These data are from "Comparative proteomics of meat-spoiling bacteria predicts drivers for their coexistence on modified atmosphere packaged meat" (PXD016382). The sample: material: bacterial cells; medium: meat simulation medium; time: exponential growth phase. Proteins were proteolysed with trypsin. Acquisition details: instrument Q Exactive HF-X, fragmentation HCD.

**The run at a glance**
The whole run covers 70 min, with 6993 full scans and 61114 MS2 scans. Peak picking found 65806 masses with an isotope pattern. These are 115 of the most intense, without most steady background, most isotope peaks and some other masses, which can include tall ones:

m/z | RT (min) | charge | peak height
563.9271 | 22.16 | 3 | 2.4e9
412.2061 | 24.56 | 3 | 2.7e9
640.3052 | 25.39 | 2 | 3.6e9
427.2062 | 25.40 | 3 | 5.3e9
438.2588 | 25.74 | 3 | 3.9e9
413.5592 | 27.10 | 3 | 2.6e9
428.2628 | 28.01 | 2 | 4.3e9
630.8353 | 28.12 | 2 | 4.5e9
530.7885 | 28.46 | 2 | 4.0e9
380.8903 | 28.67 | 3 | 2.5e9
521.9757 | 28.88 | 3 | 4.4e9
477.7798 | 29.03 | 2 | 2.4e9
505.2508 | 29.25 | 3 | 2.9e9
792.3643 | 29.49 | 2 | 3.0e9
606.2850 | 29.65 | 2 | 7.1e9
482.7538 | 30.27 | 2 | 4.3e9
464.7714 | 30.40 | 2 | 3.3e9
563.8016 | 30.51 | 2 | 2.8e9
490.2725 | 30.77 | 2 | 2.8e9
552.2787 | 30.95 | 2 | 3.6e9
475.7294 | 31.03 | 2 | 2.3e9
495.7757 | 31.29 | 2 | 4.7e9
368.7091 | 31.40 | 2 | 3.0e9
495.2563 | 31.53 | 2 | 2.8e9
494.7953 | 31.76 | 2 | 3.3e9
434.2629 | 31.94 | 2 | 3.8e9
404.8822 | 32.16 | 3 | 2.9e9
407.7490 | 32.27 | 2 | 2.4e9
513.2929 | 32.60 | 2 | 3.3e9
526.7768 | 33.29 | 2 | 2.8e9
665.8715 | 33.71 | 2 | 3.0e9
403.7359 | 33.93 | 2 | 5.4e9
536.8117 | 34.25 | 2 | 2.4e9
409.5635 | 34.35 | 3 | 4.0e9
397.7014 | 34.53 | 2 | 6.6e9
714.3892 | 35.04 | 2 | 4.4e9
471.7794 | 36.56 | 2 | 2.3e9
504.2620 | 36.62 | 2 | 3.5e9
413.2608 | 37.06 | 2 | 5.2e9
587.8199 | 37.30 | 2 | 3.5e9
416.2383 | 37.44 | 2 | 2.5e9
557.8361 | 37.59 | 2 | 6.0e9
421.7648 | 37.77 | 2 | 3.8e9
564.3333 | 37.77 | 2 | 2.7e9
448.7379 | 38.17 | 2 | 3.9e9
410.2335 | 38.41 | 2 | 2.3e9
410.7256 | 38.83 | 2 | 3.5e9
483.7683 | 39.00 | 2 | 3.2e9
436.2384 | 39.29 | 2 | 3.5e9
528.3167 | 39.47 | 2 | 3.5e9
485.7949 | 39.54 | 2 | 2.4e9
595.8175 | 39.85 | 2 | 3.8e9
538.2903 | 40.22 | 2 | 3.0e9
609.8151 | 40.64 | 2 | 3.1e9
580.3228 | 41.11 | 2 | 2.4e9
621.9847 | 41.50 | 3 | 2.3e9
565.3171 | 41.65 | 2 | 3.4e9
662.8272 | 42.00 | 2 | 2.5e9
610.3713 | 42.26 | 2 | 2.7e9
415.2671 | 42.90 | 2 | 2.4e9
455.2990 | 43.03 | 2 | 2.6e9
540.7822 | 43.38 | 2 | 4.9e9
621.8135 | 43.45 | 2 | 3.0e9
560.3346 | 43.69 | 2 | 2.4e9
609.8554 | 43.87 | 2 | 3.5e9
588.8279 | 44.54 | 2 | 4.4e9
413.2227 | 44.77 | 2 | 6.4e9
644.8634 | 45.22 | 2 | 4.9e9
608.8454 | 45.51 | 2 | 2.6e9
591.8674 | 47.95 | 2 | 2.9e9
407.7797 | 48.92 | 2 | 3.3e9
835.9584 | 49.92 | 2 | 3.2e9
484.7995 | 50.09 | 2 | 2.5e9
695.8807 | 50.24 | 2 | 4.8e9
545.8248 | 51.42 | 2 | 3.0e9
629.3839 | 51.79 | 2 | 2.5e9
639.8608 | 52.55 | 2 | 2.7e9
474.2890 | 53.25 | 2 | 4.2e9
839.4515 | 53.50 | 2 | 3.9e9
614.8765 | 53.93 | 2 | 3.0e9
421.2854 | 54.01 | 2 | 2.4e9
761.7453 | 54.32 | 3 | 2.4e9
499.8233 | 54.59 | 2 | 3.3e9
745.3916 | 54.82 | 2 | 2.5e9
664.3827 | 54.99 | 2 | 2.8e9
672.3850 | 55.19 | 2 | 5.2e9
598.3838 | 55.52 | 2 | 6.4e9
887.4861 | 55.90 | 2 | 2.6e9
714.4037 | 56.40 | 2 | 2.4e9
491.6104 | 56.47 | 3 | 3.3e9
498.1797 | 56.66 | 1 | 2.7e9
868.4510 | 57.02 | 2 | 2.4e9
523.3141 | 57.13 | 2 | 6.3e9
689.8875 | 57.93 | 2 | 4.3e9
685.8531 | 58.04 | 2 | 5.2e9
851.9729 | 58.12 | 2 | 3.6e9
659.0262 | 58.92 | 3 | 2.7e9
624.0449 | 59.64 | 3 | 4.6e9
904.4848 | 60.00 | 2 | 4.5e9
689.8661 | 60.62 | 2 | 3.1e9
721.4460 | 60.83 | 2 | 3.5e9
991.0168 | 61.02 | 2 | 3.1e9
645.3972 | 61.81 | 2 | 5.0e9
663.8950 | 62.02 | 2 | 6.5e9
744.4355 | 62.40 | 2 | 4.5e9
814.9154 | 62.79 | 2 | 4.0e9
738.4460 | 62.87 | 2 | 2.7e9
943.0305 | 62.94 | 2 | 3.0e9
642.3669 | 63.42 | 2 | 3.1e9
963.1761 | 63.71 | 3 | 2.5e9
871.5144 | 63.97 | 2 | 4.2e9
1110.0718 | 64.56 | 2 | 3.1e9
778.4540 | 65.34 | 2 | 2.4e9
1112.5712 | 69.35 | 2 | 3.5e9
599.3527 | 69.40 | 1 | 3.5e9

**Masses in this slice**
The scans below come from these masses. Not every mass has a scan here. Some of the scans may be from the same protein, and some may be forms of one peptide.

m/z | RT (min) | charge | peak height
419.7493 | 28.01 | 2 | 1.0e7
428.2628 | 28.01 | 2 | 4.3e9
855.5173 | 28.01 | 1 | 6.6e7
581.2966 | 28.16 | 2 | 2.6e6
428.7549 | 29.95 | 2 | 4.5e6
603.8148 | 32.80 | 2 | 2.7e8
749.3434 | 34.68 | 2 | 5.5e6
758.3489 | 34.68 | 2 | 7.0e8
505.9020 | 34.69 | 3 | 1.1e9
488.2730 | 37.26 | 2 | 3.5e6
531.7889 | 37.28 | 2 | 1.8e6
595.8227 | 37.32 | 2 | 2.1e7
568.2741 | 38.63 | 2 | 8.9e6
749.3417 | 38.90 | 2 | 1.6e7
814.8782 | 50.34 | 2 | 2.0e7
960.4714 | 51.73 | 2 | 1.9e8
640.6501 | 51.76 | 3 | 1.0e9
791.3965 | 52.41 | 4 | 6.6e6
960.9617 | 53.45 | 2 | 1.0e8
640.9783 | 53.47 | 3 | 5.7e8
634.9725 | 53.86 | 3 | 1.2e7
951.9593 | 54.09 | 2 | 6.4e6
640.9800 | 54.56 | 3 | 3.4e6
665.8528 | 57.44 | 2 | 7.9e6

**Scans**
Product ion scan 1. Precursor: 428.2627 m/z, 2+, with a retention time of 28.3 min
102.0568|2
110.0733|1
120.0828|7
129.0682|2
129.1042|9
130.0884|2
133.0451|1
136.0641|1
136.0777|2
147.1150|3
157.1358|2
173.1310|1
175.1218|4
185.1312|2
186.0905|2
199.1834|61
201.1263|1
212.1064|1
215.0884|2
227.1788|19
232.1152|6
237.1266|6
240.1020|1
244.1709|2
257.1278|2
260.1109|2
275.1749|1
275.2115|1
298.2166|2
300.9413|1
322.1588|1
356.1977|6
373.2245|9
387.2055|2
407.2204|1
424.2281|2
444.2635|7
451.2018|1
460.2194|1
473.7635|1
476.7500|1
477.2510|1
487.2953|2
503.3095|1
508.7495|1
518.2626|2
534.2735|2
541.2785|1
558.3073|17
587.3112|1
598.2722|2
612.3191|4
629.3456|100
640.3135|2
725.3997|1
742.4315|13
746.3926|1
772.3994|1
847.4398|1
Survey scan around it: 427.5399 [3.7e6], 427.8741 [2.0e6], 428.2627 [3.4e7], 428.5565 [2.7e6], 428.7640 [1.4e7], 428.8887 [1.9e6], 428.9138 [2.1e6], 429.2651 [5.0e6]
Match: IIANAPTR (confident, 99%)
Marked peaks: int. IA-28 157.14 | y1 175.12 | int. IA 185.13 | int. AN 186.09 | a2 199.18 | b2 227.18 | int. ANA 257.13 | b3 298.22 | y3-17 356.20 | y3 373.22 | y4 444.26 | y5-17 541.28 | y5 558.31 | y6-17 612.32 | y6 629.35 | y7-17 725.40 | y7 742.43

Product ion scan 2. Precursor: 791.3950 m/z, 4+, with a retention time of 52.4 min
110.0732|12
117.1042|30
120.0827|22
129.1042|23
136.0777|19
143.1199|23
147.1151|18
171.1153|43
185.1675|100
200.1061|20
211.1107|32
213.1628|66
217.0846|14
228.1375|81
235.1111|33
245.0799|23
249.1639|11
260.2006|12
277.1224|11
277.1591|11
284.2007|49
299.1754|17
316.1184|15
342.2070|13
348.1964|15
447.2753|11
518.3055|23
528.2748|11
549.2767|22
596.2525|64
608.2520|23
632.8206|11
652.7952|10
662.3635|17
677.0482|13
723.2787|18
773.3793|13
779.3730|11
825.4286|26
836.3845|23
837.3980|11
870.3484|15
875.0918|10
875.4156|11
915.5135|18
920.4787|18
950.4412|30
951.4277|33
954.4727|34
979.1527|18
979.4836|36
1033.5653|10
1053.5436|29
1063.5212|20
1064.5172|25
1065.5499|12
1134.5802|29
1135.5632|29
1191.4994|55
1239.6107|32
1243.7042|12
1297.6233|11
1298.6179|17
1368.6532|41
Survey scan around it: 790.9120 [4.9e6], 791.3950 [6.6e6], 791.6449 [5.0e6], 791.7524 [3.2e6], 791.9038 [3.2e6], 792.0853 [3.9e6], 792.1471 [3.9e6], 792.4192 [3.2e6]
Match: VQAQLDQTTEKFNIEIIPSHFN(+0.98)GEC(+57.02)SR (fairly confident, 90%)
Marked peaks: imm. H 110.07 | imm. F 120.08 | b2-17 211.11 | b2 228.14 | b3 299.18 | y10^2 596.25 | y5 608.25 | y11^2 652.80 | y6 723.28 | y7 870.35 | y22^3 875.09 | y25^3 979.15 | y25^3 13C 979.48 | y10 1191.50 | y23^2 1368.65

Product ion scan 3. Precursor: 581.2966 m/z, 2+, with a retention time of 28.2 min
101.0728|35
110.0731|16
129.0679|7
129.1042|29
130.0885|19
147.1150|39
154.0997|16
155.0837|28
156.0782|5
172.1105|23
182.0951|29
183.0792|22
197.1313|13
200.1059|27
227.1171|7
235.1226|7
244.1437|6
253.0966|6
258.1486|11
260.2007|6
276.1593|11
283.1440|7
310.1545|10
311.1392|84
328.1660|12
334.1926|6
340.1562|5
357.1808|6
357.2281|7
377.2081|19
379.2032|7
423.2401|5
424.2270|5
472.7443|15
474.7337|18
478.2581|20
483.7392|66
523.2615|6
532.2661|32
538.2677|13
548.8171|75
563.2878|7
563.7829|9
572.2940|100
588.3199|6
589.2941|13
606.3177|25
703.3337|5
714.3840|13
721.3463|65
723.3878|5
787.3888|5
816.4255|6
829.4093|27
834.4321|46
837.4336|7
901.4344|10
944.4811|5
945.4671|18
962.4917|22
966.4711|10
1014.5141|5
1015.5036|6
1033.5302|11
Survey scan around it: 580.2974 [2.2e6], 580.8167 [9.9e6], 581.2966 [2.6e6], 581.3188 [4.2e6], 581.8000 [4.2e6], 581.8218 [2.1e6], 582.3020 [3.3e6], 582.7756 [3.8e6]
Match: QAQLDQTTEK (confident, 99%)
Marked peaks: a1 101.07 | y1-18 129.10 | y1-17 130.09 | y1 147.12 | a2 172.11 | b2-18 182.10 | b2-17 183.08 | b2 200.11 | y2-18 258.15 | y2 276.16 | b3-18 310.15 | b3-17 311.14 | b3 328.17 | int. QLD 357.18 | y3 377.21 | b4-18 423.24 | b4-17 424.23 | y8-18^2 472.74 | y4 478.26 | b5-18 538.27 | parent-18^2 572.29 | y5-17 589.29 | y5 606.32 | y6-18 703.33 | y6 721.35 | y7-18 816.43 | y7 834.43 | y8-18 944.48 | y8-17 945.47 | y8 962.49 | y9 1033.53

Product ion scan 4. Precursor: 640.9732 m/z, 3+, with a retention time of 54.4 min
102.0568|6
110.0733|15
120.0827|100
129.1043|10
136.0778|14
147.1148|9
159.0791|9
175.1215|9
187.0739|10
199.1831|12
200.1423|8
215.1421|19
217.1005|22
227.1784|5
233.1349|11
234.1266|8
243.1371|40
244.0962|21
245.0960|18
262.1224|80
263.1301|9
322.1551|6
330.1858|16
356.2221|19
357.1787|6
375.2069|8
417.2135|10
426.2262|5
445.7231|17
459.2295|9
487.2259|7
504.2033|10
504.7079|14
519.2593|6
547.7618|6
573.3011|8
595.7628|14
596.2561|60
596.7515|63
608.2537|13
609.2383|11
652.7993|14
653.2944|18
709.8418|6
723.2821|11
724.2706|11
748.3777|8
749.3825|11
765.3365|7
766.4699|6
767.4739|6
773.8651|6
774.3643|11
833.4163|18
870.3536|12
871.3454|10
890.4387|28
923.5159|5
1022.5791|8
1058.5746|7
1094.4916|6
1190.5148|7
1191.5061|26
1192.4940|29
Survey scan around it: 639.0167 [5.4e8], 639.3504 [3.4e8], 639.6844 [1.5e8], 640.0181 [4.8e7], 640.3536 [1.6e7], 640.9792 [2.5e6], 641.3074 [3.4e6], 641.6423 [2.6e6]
Relative to scan 2, this peptide measures about 1241.65 Da lighter. Recurring here: scan 2's y5, y6, y7, y10, y10^2 and y11^2.
Match: FNIEIIPSHFN(+0.98)GEC(+57.02)SR (fairly confident, 85%)
Marked peaks: imm. E 102.06 | imm. H 110.07 | imm. F 120.08 | y1 175.12 | a2 234.13 | b2-17 245.10 | b2 262.12 | int. PSH 322.16 | int. IEI 356.22 | b3 375.21 | b4-17 487.23 | y8^2 504.20 | y10^2 596.26 | y5 608.25 | y11^2 652.80 | y6 723.28 | y13-17^2 765.34 | y13^2 773.87 | y13^2 13C 774.36 | y7 870.35 | y10 1191.51

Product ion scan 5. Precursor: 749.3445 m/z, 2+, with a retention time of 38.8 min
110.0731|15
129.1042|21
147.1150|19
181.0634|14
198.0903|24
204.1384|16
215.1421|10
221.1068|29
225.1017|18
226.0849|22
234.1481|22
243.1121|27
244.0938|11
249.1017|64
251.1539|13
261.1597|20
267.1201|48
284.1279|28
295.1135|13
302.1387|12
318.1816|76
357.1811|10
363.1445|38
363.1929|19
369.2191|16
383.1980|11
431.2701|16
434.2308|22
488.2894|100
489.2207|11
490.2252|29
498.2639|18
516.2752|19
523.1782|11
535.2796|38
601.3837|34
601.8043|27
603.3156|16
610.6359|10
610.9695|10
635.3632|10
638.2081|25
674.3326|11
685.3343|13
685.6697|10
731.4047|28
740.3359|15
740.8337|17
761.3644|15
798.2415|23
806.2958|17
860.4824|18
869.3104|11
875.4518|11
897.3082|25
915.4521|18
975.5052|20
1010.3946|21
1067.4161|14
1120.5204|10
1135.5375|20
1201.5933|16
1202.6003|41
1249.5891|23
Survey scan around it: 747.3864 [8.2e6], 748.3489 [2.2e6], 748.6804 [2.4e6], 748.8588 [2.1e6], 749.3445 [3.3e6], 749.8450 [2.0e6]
Match: E(-18.01)HNC(+57.02)DC(+57.02)VIGLGGGK (fairly confident, 90%)
Marked peaks: imm. H 110.07 | y1-18 129.10 | y1 147.12 | y2 204.14 | a2 221.11 | b2 249.10 | y3 261.16 | y4 318.18 | b3 363.14 | y5 431.27 | y6 488.29 | b4 523.18 | b5 638.21 | parent-18^2 740.34 | parent-17^2 740.83 | b6 798.24 | y9 860.48 | a7 869.31 | b7 897.31 | y10 975.51 | b8 1010.39 | b9 1067.42 | y11 1135.54 | y12 1249.59

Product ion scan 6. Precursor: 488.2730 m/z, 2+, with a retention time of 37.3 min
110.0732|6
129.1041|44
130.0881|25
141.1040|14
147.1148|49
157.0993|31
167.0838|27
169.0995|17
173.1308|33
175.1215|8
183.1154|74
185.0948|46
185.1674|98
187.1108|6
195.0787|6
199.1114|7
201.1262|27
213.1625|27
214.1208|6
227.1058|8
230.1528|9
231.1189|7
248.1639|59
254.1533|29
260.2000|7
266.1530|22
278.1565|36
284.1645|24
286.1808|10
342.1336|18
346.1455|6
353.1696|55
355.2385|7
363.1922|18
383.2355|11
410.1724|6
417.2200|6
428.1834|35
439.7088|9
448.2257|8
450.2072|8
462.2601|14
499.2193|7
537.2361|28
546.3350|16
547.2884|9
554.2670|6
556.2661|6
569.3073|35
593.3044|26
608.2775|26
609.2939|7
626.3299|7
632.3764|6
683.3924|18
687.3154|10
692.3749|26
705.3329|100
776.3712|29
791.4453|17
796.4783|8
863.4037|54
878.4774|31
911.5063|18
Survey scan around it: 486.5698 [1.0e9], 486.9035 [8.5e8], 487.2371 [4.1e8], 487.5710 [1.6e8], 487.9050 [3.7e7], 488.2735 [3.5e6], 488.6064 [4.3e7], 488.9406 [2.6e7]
Match: PSVVMVDTK (fairly confident, 90%)
Marked peaks: y1-18 129.10 | y1-17 130.09 | y1 147.11 | a2 157.10 | b2-18 167.08 | b2 185.09 | y2-18 230.15 | y2 248.16 | b3-18 266.15 | b3 284.16 | int. SVV 286.18 | int. MVD 346.15 | a4 355.24 | y3 363.19 | b4 383.24 | int. SVVM 417.22 | y4 462.26 | y5 593.30 | y6 692.37 | y7 791.45 | y8 878.48

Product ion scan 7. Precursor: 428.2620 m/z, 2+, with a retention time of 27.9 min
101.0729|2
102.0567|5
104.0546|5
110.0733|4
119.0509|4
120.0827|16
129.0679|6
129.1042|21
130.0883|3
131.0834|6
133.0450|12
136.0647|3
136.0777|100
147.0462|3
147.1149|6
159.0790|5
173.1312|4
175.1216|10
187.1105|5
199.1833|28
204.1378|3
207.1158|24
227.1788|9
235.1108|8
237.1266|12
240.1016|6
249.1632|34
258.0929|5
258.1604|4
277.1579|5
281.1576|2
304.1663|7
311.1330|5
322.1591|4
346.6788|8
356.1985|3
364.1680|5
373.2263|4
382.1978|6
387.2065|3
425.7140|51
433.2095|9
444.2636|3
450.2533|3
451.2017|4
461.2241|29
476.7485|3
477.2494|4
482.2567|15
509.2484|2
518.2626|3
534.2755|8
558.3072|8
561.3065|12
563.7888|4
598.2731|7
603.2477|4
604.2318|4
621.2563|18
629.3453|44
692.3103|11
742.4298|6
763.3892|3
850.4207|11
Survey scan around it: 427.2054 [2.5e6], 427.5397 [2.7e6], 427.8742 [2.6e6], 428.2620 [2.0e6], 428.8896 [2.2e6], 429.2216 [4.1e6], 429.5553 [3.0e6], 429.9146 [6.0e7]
Same precursor as scan 1 and at about the same time. The peaks in common include scan 1's b2, y1, y3, y4, y5, y6 and y7.
Match: IIANAPTR (confident, 99%)
Marked peaks: y1 175.12 | a2 199.18 | b2 227.18 | y2-18 258.16 | y3-17 356.20 | y3 373.23 | y4 444.26 | y5 558.31 | y6 629.35 | y7 742.43

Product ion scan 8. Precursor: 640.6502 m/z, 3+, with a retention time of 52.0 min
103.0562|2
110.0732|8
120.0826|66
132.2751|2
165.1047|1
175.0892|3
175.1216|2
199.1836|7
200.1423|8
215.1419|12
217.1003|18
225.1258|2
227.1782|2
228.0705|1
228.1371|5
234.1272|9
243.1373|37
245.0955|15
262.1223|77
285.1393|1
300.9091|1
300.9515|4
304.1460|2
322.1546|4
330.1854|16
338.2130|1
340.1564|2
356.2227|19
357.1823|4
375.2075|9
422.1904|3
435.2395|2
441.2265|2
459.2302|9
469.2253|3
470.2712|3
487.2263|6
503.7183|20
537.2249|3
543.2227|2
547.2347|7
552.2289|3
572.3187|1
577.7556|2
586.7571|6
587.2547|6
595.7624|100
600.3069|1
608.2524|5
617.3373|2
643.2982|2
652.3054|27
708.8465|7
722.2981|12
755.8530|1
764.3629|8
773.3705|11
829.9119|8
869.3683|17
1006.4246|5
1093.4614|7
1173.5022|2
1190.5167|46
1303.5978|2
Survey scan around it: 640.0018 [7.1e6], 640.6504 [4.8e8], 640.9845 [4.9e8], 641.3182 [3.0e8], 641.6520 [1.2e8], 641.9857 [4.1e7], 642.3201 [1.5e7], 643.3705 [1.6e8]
Against scan 4, the neutral mass is about 0.97 Da lighter. The peaks in common include that scan's b2, b3, y1 and y5. Shifted by that mass, divided by the ion's charge: scan 4's y6 to 722.30, y7 to 869.37, y8^2 to 503.72, y10 to 1190.52, y10^2 to 595.76.
Match: FNIEIIPSHFNGEC(+57.02)SR (confident, 99%)
Marked peaks: imm. H 110.07 | imm. F 120.08 | y1 175.12 | int. II-28 199.18 | int. NI-28 200.14 | int. IE-28 215.14 | int. IE-18 225.13 | int. II 227.18 | int. NI 228.14 | a2 234.13 | int. IE 243.14 | b2-17 245.10 | b2 262.12 | int. HF 285.14 | int. PSH-18 304.15 | int. PSH 322.15 | int. IEI-18 338.21 | int. IEI 356.22 | int. NIE 357.18 | b3 375.21 | y3 422.19 | int. IPSH 435.24 | int. PSHF 469.23 | b4-17 487.23 | y8^2 503.72 | y9^2 547.23 | y10-18^2 586.76 | y10-18^2 13C 587.25 | y10^2 595.76 | b5-17 600.31 | y5 608.25 | b5 617.34 | y11-18^2 643.30 | y11^2 652.31 | y12^2 708.85 | y6 722.30 | y13-18^2 764.36 | y13^2 773.37 | y14^2 829.91 | y7 869.37 | y8 1006.42 | y9 1093.46 | y10 1190.52 | y11 1303.60

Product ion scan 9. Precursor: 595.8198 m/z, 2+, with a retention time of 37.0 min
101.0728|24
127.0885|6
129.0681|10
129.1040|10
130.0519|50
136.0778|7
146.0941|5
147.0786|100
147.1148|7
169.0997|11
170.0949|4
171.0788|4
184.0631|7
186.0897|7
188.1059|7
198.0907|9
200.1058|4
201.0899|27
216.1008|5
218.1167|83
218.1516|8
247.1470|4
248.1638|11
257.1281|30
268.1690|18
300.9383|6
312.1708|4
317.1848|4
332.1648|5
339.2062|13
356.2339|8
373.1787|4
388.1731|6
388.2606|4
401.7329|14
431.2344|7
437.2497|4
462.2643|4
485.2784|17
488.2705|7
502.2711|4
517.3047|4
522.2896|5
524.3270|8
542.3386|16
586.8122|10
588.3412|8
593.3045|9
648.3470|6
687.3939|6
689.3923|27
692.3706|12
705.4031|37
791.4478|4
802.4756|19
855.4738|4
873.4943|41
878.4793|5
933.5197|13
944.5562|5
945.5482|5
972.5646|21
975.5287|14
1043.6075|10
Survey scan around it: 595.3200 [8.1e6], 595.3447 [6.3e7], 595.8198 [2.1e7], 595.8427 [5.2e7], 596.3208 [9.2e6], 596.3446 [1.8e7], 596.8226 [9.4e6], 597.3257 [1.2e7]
Against scan 6, this peptide measures about 215.09 Da heavier. Shared peaks include that scan's y1, y2, y4, y5, y6, y7 and y8.
Match: QSPSVVMVDTK (fairly confident, 90%)
Marked peaks: a1 101.07 | y1-18 129.10 | y1 147.11 | a2 188.11 | b2-18 198.09 | b2 216.10 | y2 248.16 | y8-17^2 431.23 | y4 462.26 | y9^2 488.27 | parent-18^2 586.81 | y5 593.30 | y6 692.37 | y7 791.45 | y8 878.48 | y9 975.53
Probable co-eluting peptide: KQVSVYPAVAQ, charge 2, m/z 595.34; its peaks: y1 147.08 | y2 218.12 | y3 317.18 | b3 356.23 | y5 485.28 | b5 542.34 | y6 648.35 | b6 705.40 | b8 873.49 | y9 933.52 | b9 972.56 | b10 1043.61

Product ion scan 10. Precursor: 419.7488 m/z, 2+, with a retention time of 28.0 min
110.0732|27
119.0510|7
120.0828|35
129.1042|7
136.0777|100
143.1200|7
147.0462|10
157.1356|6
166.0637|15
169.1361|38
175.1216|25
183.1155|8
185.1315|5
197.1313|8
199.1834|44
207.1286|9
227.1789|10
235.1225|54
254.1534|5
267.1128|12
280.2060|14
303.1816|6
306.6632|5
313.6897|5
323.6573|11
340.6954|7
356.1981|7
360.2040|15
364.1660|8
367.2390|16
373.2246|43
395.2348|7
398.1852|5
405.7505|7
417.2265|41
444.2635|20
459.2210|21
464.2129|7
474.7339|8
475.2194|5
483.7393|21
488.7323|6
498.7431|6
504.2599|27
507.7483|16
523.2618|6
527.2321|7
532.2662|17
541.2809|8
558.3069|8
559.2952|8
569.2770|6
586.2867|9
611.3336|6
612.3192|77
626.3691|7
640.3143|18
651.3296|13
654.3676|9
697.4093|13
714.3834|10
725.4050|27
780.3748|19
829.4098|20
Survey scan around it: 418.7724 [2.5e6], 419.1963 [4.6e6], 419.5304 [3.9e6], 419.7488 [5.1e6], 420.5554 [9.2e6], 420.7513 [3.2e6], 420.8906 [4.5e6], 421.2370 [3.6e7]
Against scan 7, this peptide measures about 17.03 Da lighter. Shared peaks include scan 7's b2, y1, y3 and y4. Shifted by that mass: that scan's y5 to 541.28, y6 to 612.32, y7 to 725.41.
Match: IIAN(-17.03)APTR (leaning, 65%)
Marked peaks: y1 175.12 | a2 199.18 | b2 227.18 | b3-18 280.21 | y6^2 306.66 | y3-17 356.20 | a4 367.24 | y3 373.22 | b4 395.23 | y4 444.26 | y5 541.28 | y6 612.32 | y7 725.41

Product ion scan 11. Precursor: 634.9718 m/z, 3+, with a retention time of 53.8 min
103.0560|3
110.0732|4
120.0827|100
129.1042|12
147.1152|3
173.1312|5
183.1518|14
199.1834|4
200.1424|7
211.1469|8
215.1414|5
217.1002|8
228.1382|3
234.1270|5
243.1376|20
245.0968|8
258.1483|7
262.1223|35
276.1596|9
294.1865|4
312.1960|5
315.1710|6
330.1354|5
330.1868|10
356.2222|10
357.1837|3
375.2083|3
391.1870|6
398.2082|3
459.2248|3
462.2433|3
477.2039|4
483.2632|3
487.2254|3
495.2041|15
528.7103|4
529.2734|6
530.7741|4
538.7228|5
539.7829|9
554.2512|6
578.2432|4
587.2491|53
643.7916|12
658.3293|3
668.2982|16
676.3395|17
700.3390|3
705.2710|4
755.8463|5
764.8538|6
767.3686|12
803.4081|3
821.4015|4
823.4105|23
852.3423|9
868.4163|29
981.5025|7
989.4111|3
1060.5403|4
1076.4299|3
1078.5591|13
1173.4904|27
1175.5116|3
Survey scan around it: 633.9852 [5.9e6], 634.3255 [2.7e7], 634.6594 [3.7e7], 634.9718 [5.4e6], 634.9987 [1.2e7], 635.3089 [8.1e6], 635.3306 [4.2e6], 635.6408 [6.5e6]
Compared with scan 8, the neutral mass is about 17.04 Da lighter. Shared peaks include scan 8's b2 and b3. Moved by the same mass, divided by the ion's charge: that scan's y6 to 705.27, y7 to 852.34, y8 to 989.41, y8^2 to 495.20, y9 to 1076.43.
Match: FNIEIIPSHFN(-17.03)GEC(+57.02)SR (leaning, 70%)
Marked peaks: imm. H 110.07 | imm. F 120.08 | int. IP-28 183.15 | int. NI-28 200.14 | int. IP 211.15 | int. IE-28 215.14 | int. NI 228.14 | a2 234.13 | int. IE 243.14 | b2-17 245.10 | b2 262.12 | int. IEI 356.22 | int. NIE 357.18 | b3 375.21 | b4-17 487.23 | y8^2 495.20 | y9^2 538.72 | y10-18^2 578.24 | y10^2 587.25 | y11^2 643.79 | y12^2 700.34 | y6 705.27 | y13-18^2 755.85 | y13^2 764.85 | y14^2 821.40 | y7 852.34 | y8 989.41 | y9 1076.43 | y10 1173.49

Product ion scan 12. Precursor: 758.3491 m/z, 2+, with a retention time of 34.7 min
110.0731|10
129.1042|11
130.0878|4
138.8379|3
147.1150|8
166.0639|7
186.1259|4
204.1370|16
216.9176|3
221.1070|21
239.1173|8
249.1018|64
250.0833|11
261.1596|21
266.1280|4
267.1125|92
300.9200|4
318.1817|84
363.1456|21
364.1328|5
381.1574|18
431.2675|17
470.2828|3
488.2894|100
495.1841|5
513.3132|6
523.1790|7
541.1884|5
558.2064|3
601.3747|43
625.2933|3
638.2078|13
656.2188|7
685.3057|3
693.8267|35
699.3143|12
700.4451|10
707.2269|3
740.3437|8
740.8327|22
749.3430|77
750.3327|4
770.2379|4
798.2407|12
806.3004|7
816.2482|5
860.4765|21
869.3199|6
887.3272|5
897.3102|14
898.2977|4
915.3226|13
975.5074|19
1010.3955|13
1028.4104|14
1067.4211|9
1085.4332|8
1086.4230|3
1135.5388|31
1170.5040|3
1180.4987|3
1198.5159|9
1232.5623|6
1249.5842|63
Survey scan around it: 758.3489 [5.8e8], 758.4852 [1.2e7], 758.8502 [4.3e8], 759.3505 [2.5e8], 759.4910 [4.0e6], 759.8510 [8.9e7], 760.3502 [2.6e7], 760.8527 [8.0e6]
Compared with scan 5, the neutral mass is about 18.01 Da heavier. The peaks in common include that scan's y3, y4, y5, y6, y9, y10, y11 and y12. Shifted by that mass: that scan's b2 to 267.11, b3 to 381.16, b4 to 541.19, b5 to 656.22, b6 to 816.25.
Match: EHNC(+57.02)DC(+57.02)VIGLGGGK (confident, 99%)
Marked peaks: imm. H 110.07 | y1-18 129.10 | y1-17 130.09 | y1 147.12 | y2-18 186.13 | y2 204.14 | a2 239.12 | b2-18 249.10 | y3 261.16 | b2 267.11 | y4 318.18 | b3-18 363.15 | b3-17 364.13 | b3 381.16 | y5 431.27 | y6 488.29 | b4-18 523.18 | b4 541.19 | y7 601.37 | y12^2 625.29 | b5-18 638.21 | b5 656.22 | y13^2 693.83 | y8 700.45 | parent-18^2 749.34 | b6-18 798.24 | b6 816.25 | y9 860.48 | a7 887.33 | b7-18 897.31 | b7-17 898.30 | b7 915.32 | y10 975.51 | b8-18 1010.40 | b8 1028.41 | b9-18 1067.42 | b9 1085.43 | y11 1135.54 | b10-18 1180.50 | b10 1198.52 | y12-17 1232.56 | y12 1249.58

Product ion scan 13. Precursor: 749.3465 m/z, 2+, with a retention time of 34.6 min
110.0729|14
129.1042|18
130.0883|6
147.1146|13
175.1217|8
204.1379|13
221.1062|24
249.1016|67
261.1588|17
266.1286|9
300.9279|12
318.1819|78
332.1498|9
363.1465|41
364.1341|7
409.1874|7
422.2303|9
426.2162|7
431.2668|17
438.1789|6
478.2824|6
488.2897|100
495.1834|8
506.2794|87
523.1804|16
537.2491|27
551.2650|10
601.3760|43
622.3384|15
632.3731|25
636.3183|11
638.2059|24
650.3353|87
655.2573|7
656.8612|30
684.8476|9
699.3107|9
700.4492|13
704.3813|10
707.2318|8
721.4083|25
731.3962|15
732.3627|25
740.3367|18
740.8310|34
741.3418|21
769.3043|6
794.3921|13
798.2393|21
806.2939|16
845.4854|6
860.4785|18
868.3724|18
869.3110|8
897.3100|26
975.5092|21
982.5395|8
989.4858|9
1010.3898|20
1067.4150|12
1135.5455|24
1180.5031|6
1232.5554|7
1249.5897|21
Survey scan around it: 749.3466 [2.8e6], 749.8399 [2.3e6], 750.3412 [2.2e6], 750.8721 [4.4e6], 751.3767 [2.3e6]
The same precursor as scan 5, but 4 min earlier. The peaks in common include scan 5's y3, y4, y5, y6, y9, y10, y11 and y12.
Match: E(-18.01)HNC(+57.02)DC(+57.02)VIGLGGGK (fairly confident, 90%)
Marked peaks: imm. H 110.07 | y1-18 129.10 | y1-17 130.09 | y1 147.11 | y2 204.14 | a2 221.11 | b2 249.10 | y3 261.16 | y4 318.18 | b3 363.15 | y9-17^2 422.23 | y5 431.27 | y6 488.29 | a4 495.18 | b4 523.18 | y7 601.38 | b5 638.21 | y8 700.45 | parent-18^2 740.34 | parent-17^2 740.83 | b6 798.24 | y9 860.48 | a7 869.31 | b7 897.31 | y10 975.51 | b8 1010.39 | b9 1067.42 | y11 1135.55 | b10 1180.50 | y12-17 1232.56 | y12 1249.59

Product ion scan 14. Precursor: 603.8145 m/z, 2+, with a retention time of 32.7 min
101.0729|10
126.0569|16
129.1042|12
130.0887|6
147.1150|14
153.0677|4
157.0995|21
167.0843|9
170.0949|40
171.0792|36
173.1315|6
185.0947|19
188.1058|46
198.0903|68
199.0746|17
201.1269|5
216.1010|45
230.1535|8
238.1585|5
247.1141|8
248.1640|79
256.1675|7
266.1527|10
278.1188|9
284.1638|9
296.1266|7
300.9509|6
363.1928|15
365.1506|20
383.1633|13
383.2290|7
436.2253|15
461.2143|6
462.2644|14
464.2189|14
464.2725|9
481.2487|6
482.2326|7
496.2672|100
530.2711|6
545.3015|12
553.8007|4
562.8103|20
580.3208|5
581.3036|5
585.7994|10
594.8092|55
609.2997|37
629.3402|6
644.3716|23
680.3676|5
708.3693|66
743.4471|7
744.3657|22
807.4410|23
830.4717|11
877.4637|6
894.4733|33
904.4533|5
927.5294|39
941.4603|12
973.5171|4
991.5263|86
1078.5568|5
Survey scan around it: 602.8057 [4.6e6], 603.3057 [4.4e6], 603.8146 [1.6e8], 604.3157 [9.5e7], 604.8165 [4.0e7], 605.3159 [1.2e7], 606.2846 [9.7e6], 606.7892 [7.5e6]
Against scan 9, this peptide measures about 15.99 Da heavier. Recurring here: that scan's b2, y1, y2 and y4. Moved by the same mass: scan 9's y5 to 609.30, y6 to 708.37, y7 to 807.44, y8 to 894.47, y9 to 991.53.
Match: QSPSVVM(+15.99)VDTK (confident, 99%)
Marked peaks: a1 101.07 | y1-18 129.10 | y1-17 130.09 | y1 147.12 | int. SP-28 157.10 | int. SP-18 167.08 | int. SP 185.09 | a2 188.11 | b2-18 198.09 | b2-17 199.07 | b2 216.10 | y2-18 230.15 | int. VM(+15.99) 247.11 | y2 248.16 | int. PSV-18 266.15 | int. PSV 284.16 | b3-17 296.13 | y3 363.19 | b4-17 383.16 | int. VM(+15.99)VD 461.21 | y4 462.26 | b5-18 481.25 | b5-17 482.23 | y9^2 496.27 | int. PSVVM(+15.99) 530.27 | y5-64 545.30 | b6-18 580.32 | b6-17 581.30 | parent-18^2 594.81 | y5 609.30 | int. PSVVM(+15.99)V 629.34 | y6-64 644.37 | y6 708.37 | y7 807.44 | y8-64 830.47 | y8 894.47 | y9-64 927.53 | b9-18 941.46 | y9-18 973.52 | y9 991.53 | y10 1078.56

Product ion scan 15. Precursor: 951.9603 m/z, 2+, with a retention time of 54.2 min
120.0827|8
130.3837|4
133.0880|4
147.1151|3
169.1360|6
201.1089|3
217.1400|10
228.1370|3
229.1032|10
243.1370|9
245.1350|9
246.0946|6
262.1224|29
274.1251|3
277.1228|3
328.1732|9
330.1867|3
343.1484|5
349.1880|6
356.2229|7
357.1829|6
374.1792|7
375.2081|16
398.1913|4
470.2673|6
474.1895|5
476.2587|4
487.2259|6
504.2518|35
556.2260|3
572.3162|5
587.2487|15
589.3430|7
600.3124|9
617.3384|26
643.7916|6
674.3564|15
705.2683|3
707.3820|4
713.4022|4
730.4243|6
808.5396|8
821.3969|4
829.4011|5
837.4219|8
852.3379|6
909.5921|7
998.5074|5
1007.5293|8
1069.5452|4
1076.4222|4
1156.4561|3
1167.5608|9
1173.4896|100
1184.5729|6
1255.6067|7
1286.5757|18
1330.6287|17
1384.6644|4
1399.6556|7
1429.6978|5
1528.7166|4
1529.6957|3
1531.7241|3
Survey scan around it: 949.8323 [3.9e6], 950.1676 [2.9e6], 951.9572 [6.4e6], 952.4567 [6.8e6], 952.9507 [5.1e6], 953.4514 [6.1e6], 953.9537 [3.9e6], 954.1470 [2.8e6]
Relative to scan 8, the neutral mass is about 17.02 Da lighter. Shared peaks include that scan's b2, b3 and b5. Moved by the same mass, divided by the ion's charge: scan 8's y6 to 705.27, y7 to 852.34, y10 to 1173.49, y10^2 to 587.25, y11 to 1286.58.
Match: FNIEIIPSHFN(-17.03)GEC(+57.02)SR (leaning, 70%)
Marked peaks: imm. F 120.08 | int. NI 228.14 | int. IE 243.14 | b2 262.12 | int. IEI 356.22 | int. NIE 357.18 | b3 375.21 | int. NIEI 470.27 | a4 476.26 | b4-17 487.23 | b4 504.25 | y10^2 587.25 | a5 589.34 | b5-17 600.31 | b5 617.34 | y11^2 643.79 | y6 705.27 | b6-17 713.40 | b6 730.42 | y14^2 821.40 | y7 852.34 | y10-17 1156.46 | y10 1173.49 | y11 1286.58 | y12 1399.66 | y13 1528.72

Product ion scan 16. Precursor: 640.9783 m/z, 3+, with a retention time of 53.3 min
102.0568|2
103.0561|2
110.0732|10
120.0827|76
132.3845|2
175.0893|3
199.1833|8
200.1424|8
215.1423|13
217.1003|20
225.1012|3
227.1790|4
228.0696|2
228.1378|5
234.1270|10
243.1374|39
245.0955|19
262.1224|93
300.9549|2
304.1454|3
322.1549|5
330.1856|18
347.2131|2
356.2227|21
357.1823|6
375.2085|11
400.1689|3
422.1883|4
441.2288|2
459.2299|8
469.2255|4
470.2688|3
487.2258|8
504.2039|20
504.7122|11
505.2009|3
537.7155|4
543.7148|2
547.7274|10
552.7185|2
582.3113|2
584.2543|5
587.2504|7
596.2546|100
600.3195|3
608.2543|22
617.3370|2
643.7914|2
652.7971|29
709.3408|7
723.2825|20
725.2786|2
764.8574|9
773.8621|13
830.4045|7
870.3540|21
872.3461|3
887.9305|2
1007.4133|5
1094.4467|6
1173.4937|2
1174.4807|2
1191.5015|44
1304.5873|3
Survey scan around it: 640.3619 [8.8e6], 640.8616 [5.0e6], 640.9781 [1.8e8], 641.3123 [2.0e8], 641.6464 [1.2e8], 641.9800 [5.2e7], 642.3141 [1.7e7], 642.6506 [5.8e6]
The same precursor as scan 4. The peaks in common include that scan's b3, y5, y6, y7, y10, y10^2, y11^2 and y13^2.
Match: FNIEIIPSHFN(+0.98)GEC(+57.02)SR (confident, 99%)
Marked peaks: imm. E 102.06 | imm. H 110.07 | imm. F 120.08 | int. II-28 199.18 | int. NI-28 200.14 | int. IE-28 215.14 | int. SH 225.10 | int. II 227.18 | int. NI 228.14 | a2 234.13 | int. IE 243.14 | b2-17 245.10 | b2 262.12 | int. PSH-18 304.15 | int. PSH 322.15 | a3 347.21 | int. IEI 356.22 | int. NIE 357.18 | b3 375.21 | int. HFN(+0.98) 400.17 | y3 422.19 | int. PSHF 469.23 | int. NIEI 470.27 | b4-17 487.23 | y9^2 547.73 | int. PSHFN(+0.98) 584.25 | y10-18^2 587.25 | y10^2 596.25 | y5 608.25 | b5 617.34 | y11-18^2 643.79 | y11^2 652.80 | y12^2 709.34 | y6 723.28 | y13-18^2 764.86 | y13^2 773.86 | y14^2 830.40 | y7 870.35 | y8 1007.41 | y9 1094.45 | y10-18 1173.49 | y10-17 1174.48 | y10 1191.50 | y11 1304.59

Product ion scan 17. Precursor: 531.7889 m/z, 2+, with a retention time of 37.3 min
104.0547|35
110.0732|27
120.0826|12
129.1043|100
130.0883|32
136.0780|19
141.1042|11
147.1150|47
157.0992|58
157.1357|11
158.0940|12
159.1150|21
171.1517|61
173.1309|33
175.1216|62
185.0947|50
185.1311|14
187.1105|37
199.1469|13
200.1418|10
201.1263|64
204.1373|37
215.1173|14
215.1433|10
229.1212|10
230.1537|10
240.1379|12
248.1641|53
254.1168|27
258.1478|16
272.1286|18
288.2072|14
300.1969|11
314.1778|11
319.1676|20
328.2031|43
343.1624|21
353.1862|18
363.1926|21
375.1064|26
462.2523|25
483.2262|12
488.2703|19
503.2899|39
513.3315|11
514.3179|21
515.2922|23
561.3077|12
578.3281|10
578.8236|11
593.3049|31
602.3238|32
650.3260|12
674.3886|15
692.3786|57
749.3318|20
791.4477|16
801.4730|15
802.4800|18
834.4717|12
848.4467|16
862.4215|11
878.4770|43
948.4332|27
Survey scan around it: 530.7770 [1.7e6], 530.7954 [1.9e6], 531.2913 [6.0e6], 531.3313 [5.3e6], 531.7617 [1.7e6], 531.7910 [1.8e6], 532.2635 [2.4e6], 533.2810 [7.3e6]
Relative to scan 6, this peptide measures about 87.03 Da heavier. The peaks in common include that scan's y1, y2, y3, y5, y6, y7 and y8. Moved by the same mass: scan 6's b2 to 272.13 (b3 here).
Match: SPSVVMVDTK (confident, 99%)
Marked peaks: imm. M 104.05 | y1-18 129.10 | y1-17 130.09 | y1 147.12 | a2 157.10 | b2 185.09 | y2-18 230.15 | y2 248.16 | b3-18 254.12 | b3 272.13 | b4-18 353.19 | y3 363.19 | y9^2 488.27 | y5 593.30 | y6 692.38 | y7 791.45 | y8 878.48

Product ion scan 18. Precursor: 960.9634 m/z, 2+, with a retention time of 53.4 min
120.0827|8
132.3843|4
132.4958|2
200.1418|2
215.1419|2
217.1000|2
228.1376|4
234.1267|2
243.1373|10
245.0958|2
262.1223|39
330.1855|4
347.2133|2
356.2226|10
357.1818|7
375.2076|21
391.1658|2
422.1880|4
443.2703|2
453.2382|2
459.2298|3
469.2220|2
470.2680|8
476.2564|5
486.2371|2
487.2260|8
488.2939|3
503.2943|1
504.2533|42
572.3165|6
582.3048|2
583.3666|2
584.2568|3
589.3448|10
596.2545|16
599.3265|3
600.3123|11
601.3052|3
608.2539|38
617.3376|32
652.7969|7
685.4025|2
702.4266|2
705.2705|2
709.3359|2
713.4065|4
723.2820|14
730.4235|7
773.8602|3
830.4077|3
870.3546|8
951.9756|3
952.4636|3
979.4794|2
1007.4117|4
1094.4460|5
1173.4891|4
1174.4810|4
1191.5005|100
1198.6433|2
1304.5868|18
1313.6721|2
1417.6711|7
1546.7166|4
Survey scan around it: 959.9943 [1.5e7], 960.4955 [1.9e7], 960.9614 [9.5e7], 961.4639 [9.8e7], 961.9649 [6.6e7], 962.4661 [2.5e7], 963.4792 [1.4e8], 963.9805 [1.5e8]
Same neutral mass as scan 16, in a different charge state and at about the same time. The peaks in common include that scan's y9, y10, y10^2, y11, y11^2, y12^2, y13^2 and y14^2.
Match: FNIEIIPSHFN(+0.98)GEC(+57.02)SR (confident, 99%)
Marked peaks: imm. F 120.08 | int. NI-28 200.14 | int. IE-28 215.14 | int. NI 228.14 | a2 234.13 | int. IE 243.14 | b2-17 245.10 | b2 262.12 | a3 347.21 | int. IEI 356.22 | int. NIE 357.18 | b3 375.21 | y3 422.19 | int. PSHF 469.22 | int. NIEI 470.27 | a4 476.26 | b4-18 486.24 | b4-17 487.23 | b4 504.25 | int. PSHFN(+0.98) 584.26 | a5 589.34 | y10^2 596.25 | b5-18 599.33 | b5-17 600.31 | y5 608.25 | b5 617.34 | y11^2 652.80 | a6 702.43 | y6-18 705.27 | y12^2 709.34 | y6 723.28 | b6 730.42 | y13^2 773.86 | y14^2 830.41 | y7 870.35 | y8 1007.41 | y9 1094.45 | y10-18 1173.49 | y10-17 1174.48 | y10 1191.50 | b10 1198.64 | y11 1304.59 | b11 1313.67 | y12 1417.67 | y13 1546.72

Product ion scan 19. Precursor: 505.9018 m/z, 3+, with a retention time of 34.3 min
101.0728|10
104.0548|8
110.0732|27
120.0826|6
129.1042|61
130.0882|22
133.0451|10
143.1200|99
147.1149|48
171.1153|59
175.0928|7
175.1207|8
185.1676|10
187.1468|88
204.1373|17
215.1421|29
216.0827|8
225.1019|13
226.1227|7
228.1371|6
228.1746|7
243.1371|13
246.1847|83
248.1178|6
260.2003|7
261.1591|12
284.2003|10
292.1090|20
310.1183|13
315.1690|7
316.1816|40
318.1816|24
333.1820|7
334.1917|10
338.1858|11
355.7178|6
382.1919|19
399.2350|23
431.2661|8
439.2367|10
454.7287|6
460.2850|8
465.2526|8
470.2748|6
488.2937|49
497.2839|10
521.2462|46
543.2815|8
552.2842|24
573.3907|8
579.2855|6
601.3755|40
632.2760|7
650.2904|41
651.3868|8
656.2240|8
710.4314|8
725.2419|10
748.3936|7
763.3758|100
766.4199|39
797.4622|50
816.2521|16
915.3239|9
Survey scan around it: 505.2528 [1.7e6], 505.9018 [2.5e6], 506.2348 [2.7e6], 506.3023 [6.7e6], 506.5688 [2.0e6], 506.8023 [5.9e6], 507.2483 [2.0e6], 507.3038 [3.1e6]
Same neutral mass as scan 12, in a different charge state and at about the same time. The peaks in common include that scan's b7, y1, y2, y3, y4, y5, y6 and y7.
Match: EHNC(+57.02)DC(+57.02)VIGLGGGK (confident, 99%)
Marked peaks: imm. H 110.07 | y1-18 129.10 | y1-17 130.09 | imm. C(cam) 133.05 | y1 147.11 | y2 204.14 | y3 261.16 | y4 318.18 | y5 431.27 | y6 488.29 | y7 601.38 | b5 656.22 | b6 816.25 | b7 915.32

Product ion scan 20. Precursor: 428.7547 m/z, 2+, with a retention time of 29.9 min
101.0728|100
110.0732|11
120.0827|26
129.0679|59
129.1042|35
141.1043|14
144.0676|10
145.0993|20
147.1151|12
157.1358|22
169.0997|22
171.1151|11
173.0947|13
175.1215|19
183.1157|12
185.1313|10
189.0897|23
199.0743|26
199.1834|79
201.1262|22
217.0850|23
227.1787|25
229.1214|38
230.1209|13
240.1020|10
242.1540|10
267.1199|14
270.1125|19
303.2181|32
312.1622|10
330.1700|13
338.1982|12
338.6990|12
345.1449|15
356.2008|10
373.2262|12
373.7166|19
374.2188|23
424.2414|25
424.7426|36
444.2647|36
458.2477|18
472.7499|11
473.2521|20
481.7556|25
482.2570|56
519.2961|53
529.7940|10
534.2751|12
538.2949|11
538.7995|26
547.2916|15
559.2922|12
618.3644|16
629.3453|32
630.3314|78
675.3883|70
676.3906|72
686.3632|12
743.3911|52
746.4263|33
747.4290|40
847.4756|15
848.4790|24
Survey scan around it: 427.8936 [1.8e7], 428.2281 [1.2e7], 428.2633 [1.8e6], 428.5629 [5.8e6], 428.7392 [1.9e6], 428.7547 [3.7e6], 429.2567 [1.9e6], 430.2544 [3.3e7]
Against scan 1, this peptide measures about 0.98 Da heavier. The peaks in common include that scan's b2, y1, y3 and y4. Moved by the same mass: that scan's y5 to 559.29, y6 to 630.33.
Match: IIAN(+0.98)APTR (fairly confident, 95%)
Marked peaks: y1 175.12 | a2 199.18 | b2 227.18 | y3-17 356.20 | y3 373.23 | y4 444.26 | y5 559.29 | y6 630.33

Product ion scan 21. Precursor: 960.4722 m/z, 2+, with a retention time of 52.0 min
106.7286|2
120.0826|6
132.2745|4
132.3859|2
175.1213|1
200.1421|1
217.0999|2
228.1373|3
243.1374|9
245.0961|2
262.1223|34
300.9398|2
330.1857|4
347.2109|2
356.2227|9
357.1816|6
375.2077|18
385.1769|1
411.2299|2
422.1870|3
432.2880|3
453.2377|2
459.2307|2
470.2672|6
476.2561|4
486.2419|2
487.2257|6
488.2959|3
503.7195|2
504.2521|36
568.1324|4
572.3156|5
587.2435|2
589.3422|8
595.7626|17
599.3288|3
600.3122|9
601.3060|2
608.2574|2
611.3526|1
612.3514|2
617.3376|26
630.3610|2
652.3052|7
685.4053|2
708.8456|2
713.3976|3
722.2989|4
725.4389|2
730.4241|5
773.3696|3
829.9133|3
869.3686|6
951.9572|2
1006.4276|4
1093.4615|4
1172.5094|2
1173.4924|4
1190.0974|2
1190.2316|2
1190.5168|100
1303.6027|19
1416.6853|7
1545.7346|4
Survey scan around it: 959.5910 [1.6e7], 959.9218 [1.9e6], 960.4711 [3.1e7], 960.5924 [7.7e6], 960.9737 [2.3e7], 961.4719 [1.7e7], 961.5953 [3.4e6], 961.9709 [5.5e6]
The same neutral mass as scan 8, in a different charge state and at about the same time. Shared peaks include scan 8's y9, y10, y10^2, y11, y11^2, y12^2, y13^2 and y14^2.
Match: FNIEIIPSHFNGEC(+57.02)SR (confident, 99%)
Marked peaks: imm. F 120.08 | y1 175.12 | int. NI-28 200.14 | int. NI 228.14 | int. IE 243.14 | b2-17 245.10 | b2 262.12 | a3 347.21 | int. IEI 356.22 | int. NIE 357.18 | b3 375.21 | y3 422.19 | int. NIEI 470.27 | a4 476.26 | b4-18 486.24 | b4-17 487.23 | y8^2 503.72 | b4 504.25 | y10-17^2 587.24 | a5 589.34 | y10^2 595.76 | b5-18 599.33 | b5-17 600.31 | y5 608.26 | b5 617.34 | y11^2 652.31 | y12^2 708.85 | b6-17 713.40 | y6 722.30 | b6 730.42 | y13^2 773.37 | y14^2 829.91 | y7 869.37 | parent-17^2 951.96 | y8 1006.43 | y9 1093.46 | y10-18 1172.51 | y10-17 1173.49 | y10 1190.52 | y11 1303.60 | y12 1416.69 | y13 1545.73

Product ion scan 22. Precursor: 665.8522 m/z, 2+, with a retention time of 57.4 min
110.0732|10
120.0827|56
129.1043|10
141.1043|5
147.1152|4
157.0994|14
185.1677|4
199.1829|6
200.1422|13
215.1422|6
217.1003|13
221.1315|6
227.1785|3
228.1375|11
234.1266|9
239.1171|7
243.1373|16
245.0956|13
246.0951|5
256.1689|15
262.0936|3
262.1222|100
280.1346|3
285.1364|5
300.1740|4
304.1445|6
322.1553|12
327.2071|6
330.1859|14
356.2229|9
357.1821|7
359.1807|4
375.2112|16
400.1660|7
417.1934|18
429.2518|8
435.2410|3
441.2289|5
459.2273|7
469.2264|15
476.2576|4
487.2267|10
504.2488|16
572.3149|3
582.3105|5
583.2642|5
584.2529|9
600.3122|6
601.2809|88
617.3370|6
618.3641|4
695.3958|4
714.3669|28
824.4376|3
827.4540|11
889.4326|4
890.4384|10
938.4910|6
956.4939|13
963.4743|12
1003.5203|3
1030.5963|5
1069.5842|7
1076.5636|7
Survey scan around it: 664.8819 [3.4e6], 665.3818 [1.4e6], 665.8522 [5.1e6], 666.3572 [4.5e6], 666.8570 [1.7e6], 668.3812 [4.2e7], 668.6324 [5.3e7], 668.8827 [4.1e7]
Against scan 8, the neutral mass is about 589.24 Da lighter. Recurring here: that scan's b2, b3 and b5. Moved by the same mass: that scan's y7 to 280.13 (y2 here), y8 to 417.19 (y3 here), y10 to 601.28 (y5 here), y11 to 714.37 (y6 here).
Match: FNIEIIPSHFN (confident, 99%)
Marked peaks: imm. H 110.07 | imm. F 120.08 | int. II-28 199.18 | int. NI-28 200.14 | int. IE-28 215.14 | int. II 227.18 | int. NI 228.14 | a2 234.13 | int. IE 243.14 | b2-17 245.10 | b2 262.12 | y2 280.13 | int. HF 285.14 | int. PSH-18 304.14 | int. PSH 322.16 | int. IEI 356.22 | int. NIE 357.18 | b3 375.21 | y3-17 400.17 | y3 417.19 | int. IPSH 435.24 | int. PSHF 469.23 | a4 476.26 | b4-17 487.23 | b4 504.25 | y5-18 583.26 | y5-17 584.25 | b5-17 600.31 | y5 601.28 | b5 617.34 | y6 714.37 | y7 827.45 | y8-18 938.49 | y8 956.49 | y9 1069.58

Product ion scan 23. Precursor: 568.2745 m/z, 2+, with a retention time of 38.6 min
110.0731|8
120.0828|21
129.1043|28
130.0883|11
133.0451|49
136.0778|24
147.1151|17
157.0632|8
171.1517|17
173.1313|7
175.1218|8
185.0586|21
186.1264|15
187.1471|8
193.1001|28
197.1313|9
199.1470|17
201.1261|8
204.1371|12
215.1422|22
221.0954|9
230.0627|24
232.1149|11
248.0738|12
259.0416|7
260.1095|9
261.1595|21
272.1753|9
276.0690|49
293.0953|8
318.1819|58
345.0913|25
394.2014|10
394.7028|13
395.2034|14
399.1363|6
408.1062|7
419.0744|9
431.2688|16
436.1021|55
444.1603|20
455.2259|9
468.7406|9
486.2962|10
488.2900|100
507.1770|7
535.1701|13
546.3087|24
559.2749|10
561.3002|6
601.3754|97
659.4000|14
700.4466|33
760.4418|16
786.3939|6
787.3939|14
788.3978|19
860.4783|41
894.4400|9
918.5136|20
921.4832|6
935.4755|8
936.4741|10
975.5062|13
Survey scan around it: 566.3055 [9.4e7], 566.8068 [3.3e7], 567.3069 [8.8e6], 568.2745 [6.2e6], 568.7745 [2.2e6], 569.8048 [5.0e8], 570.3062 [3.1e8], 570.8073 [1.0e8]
Relative to scan 19, this peptide measures about 380.15 Da lighter. The peaks in common include that scan's y1, y2, y3, y4, y5, y6 and y7. Shifted by that mass: scan 19's b5 to 276.07 (b2 here), b6 to 436.10 (b3 here), b7 to 535.17 (b4 here).
Match: C(+57.02)DC(+57.02)VIGLGGGK (confident, 99%)
Marked peaks: y1-18 129.10 | y1-17 130.09 | a1 133.05 | y1 147.12 | y2-18 186.13 | y2 204.14 | int. C(+57.02)V-28 232.11 | a2 248.07 | int. C(+57.02)V 260.11 | y3 261.16 | b2 276.07 | y4 318.18 | a3 408.11 | y5 431.27 | b3 436.10 | y6 488.29 | a4 507.18 | b4 535.17 | y7 601.38 | y8 700.45 | y9 860.48 | y10 975.51

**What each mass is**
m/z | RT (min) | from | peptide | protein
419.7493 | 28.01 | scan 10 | IIAN(-17.03)APTR (uncertain) | gldA, if the peptide is right
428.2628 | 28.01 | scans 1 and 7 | IIANAPTR | gldA
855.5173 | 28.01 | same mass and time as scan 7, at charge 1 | IIANAPTR | gldA
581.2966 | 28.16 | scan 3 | QAQLDQTTEK | gldA
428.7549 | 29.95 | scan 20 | IIAN(+0.98)APTR | gldA
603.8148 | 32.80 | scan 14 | QSPSVVM(+15.99)VDTK | gldA
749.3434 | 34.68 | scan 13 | E(-18.01)HNC(+57.02)DC(+57.02)VIGLGGGK | gldA
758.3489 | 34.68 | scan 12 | EHNC(+57.02)DC(+57.02)VIGLGGGK | gldA
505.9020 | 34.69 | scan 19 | EHNC(+57.02)DC(+57.02)VIGLGGGK | gldA
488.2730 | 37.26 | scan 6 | PSVVMVDTK | gldA
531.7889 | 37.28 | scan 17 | SPSVVMVDTK | gldA
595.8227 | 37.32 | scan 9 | QSPSVVMVDTK | gldA
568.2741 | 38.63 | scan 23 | C(+57.02)DC(+57.02)VIGLGGGK | gldA
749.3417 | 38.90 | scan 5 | E(-18.01)HNC(+57.02)DC(+57.02)VIGLGGGK | gldA
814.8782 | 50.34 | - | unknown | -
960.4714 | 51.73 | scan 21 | FNIEIIPSHFNGEC(+57.02)SR | gldA
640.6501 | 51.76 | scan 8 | FNIEIIPSHFNGEC(+57.02)SR | gldA
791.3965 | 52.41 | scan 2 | VQAQLDQTTEKFNIEIIPSHFN(+0.98)GEC(+57.02)SR | gldA
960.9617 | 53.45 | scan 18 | FNIEIIPSHFN(+0.98)GEC(+57.02)SR | gldA
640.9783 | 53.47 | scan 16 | FNIEIIPSHFN(+0.98)GEC(+57.02)SR | gldA
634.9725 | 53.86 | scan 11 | FNIEIIPSHFN(-17.03)GEC(+57.02)SR (uncertain) | gldA, if the peptide is right
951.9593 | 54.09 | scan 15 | FNIEIIPSHFN(-17.03)GEC(+57.02)SR (uncertain) | gldA, if the peptide is right
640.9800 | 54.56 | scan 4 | FNIEIIPSHFN(+0.98)GEC(+57.02)SR | gldA
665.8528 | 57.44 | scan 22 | FNIEIIPSHFN | gldA

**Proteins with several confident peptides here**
- Scans 1, 2, 3, 4, 5, 6, 7, 8, 9, 12, 13, 14, 16, 17, 18, 19, 20, 21, 22 and 23: 10 peptides of Glycerol dehydrogenase (gldA, A0A2R8A444). These scans cover residues 44-70, 82-95 and 143-161 of its 376 residues. Scans 10, 11 and 15 may belong here too.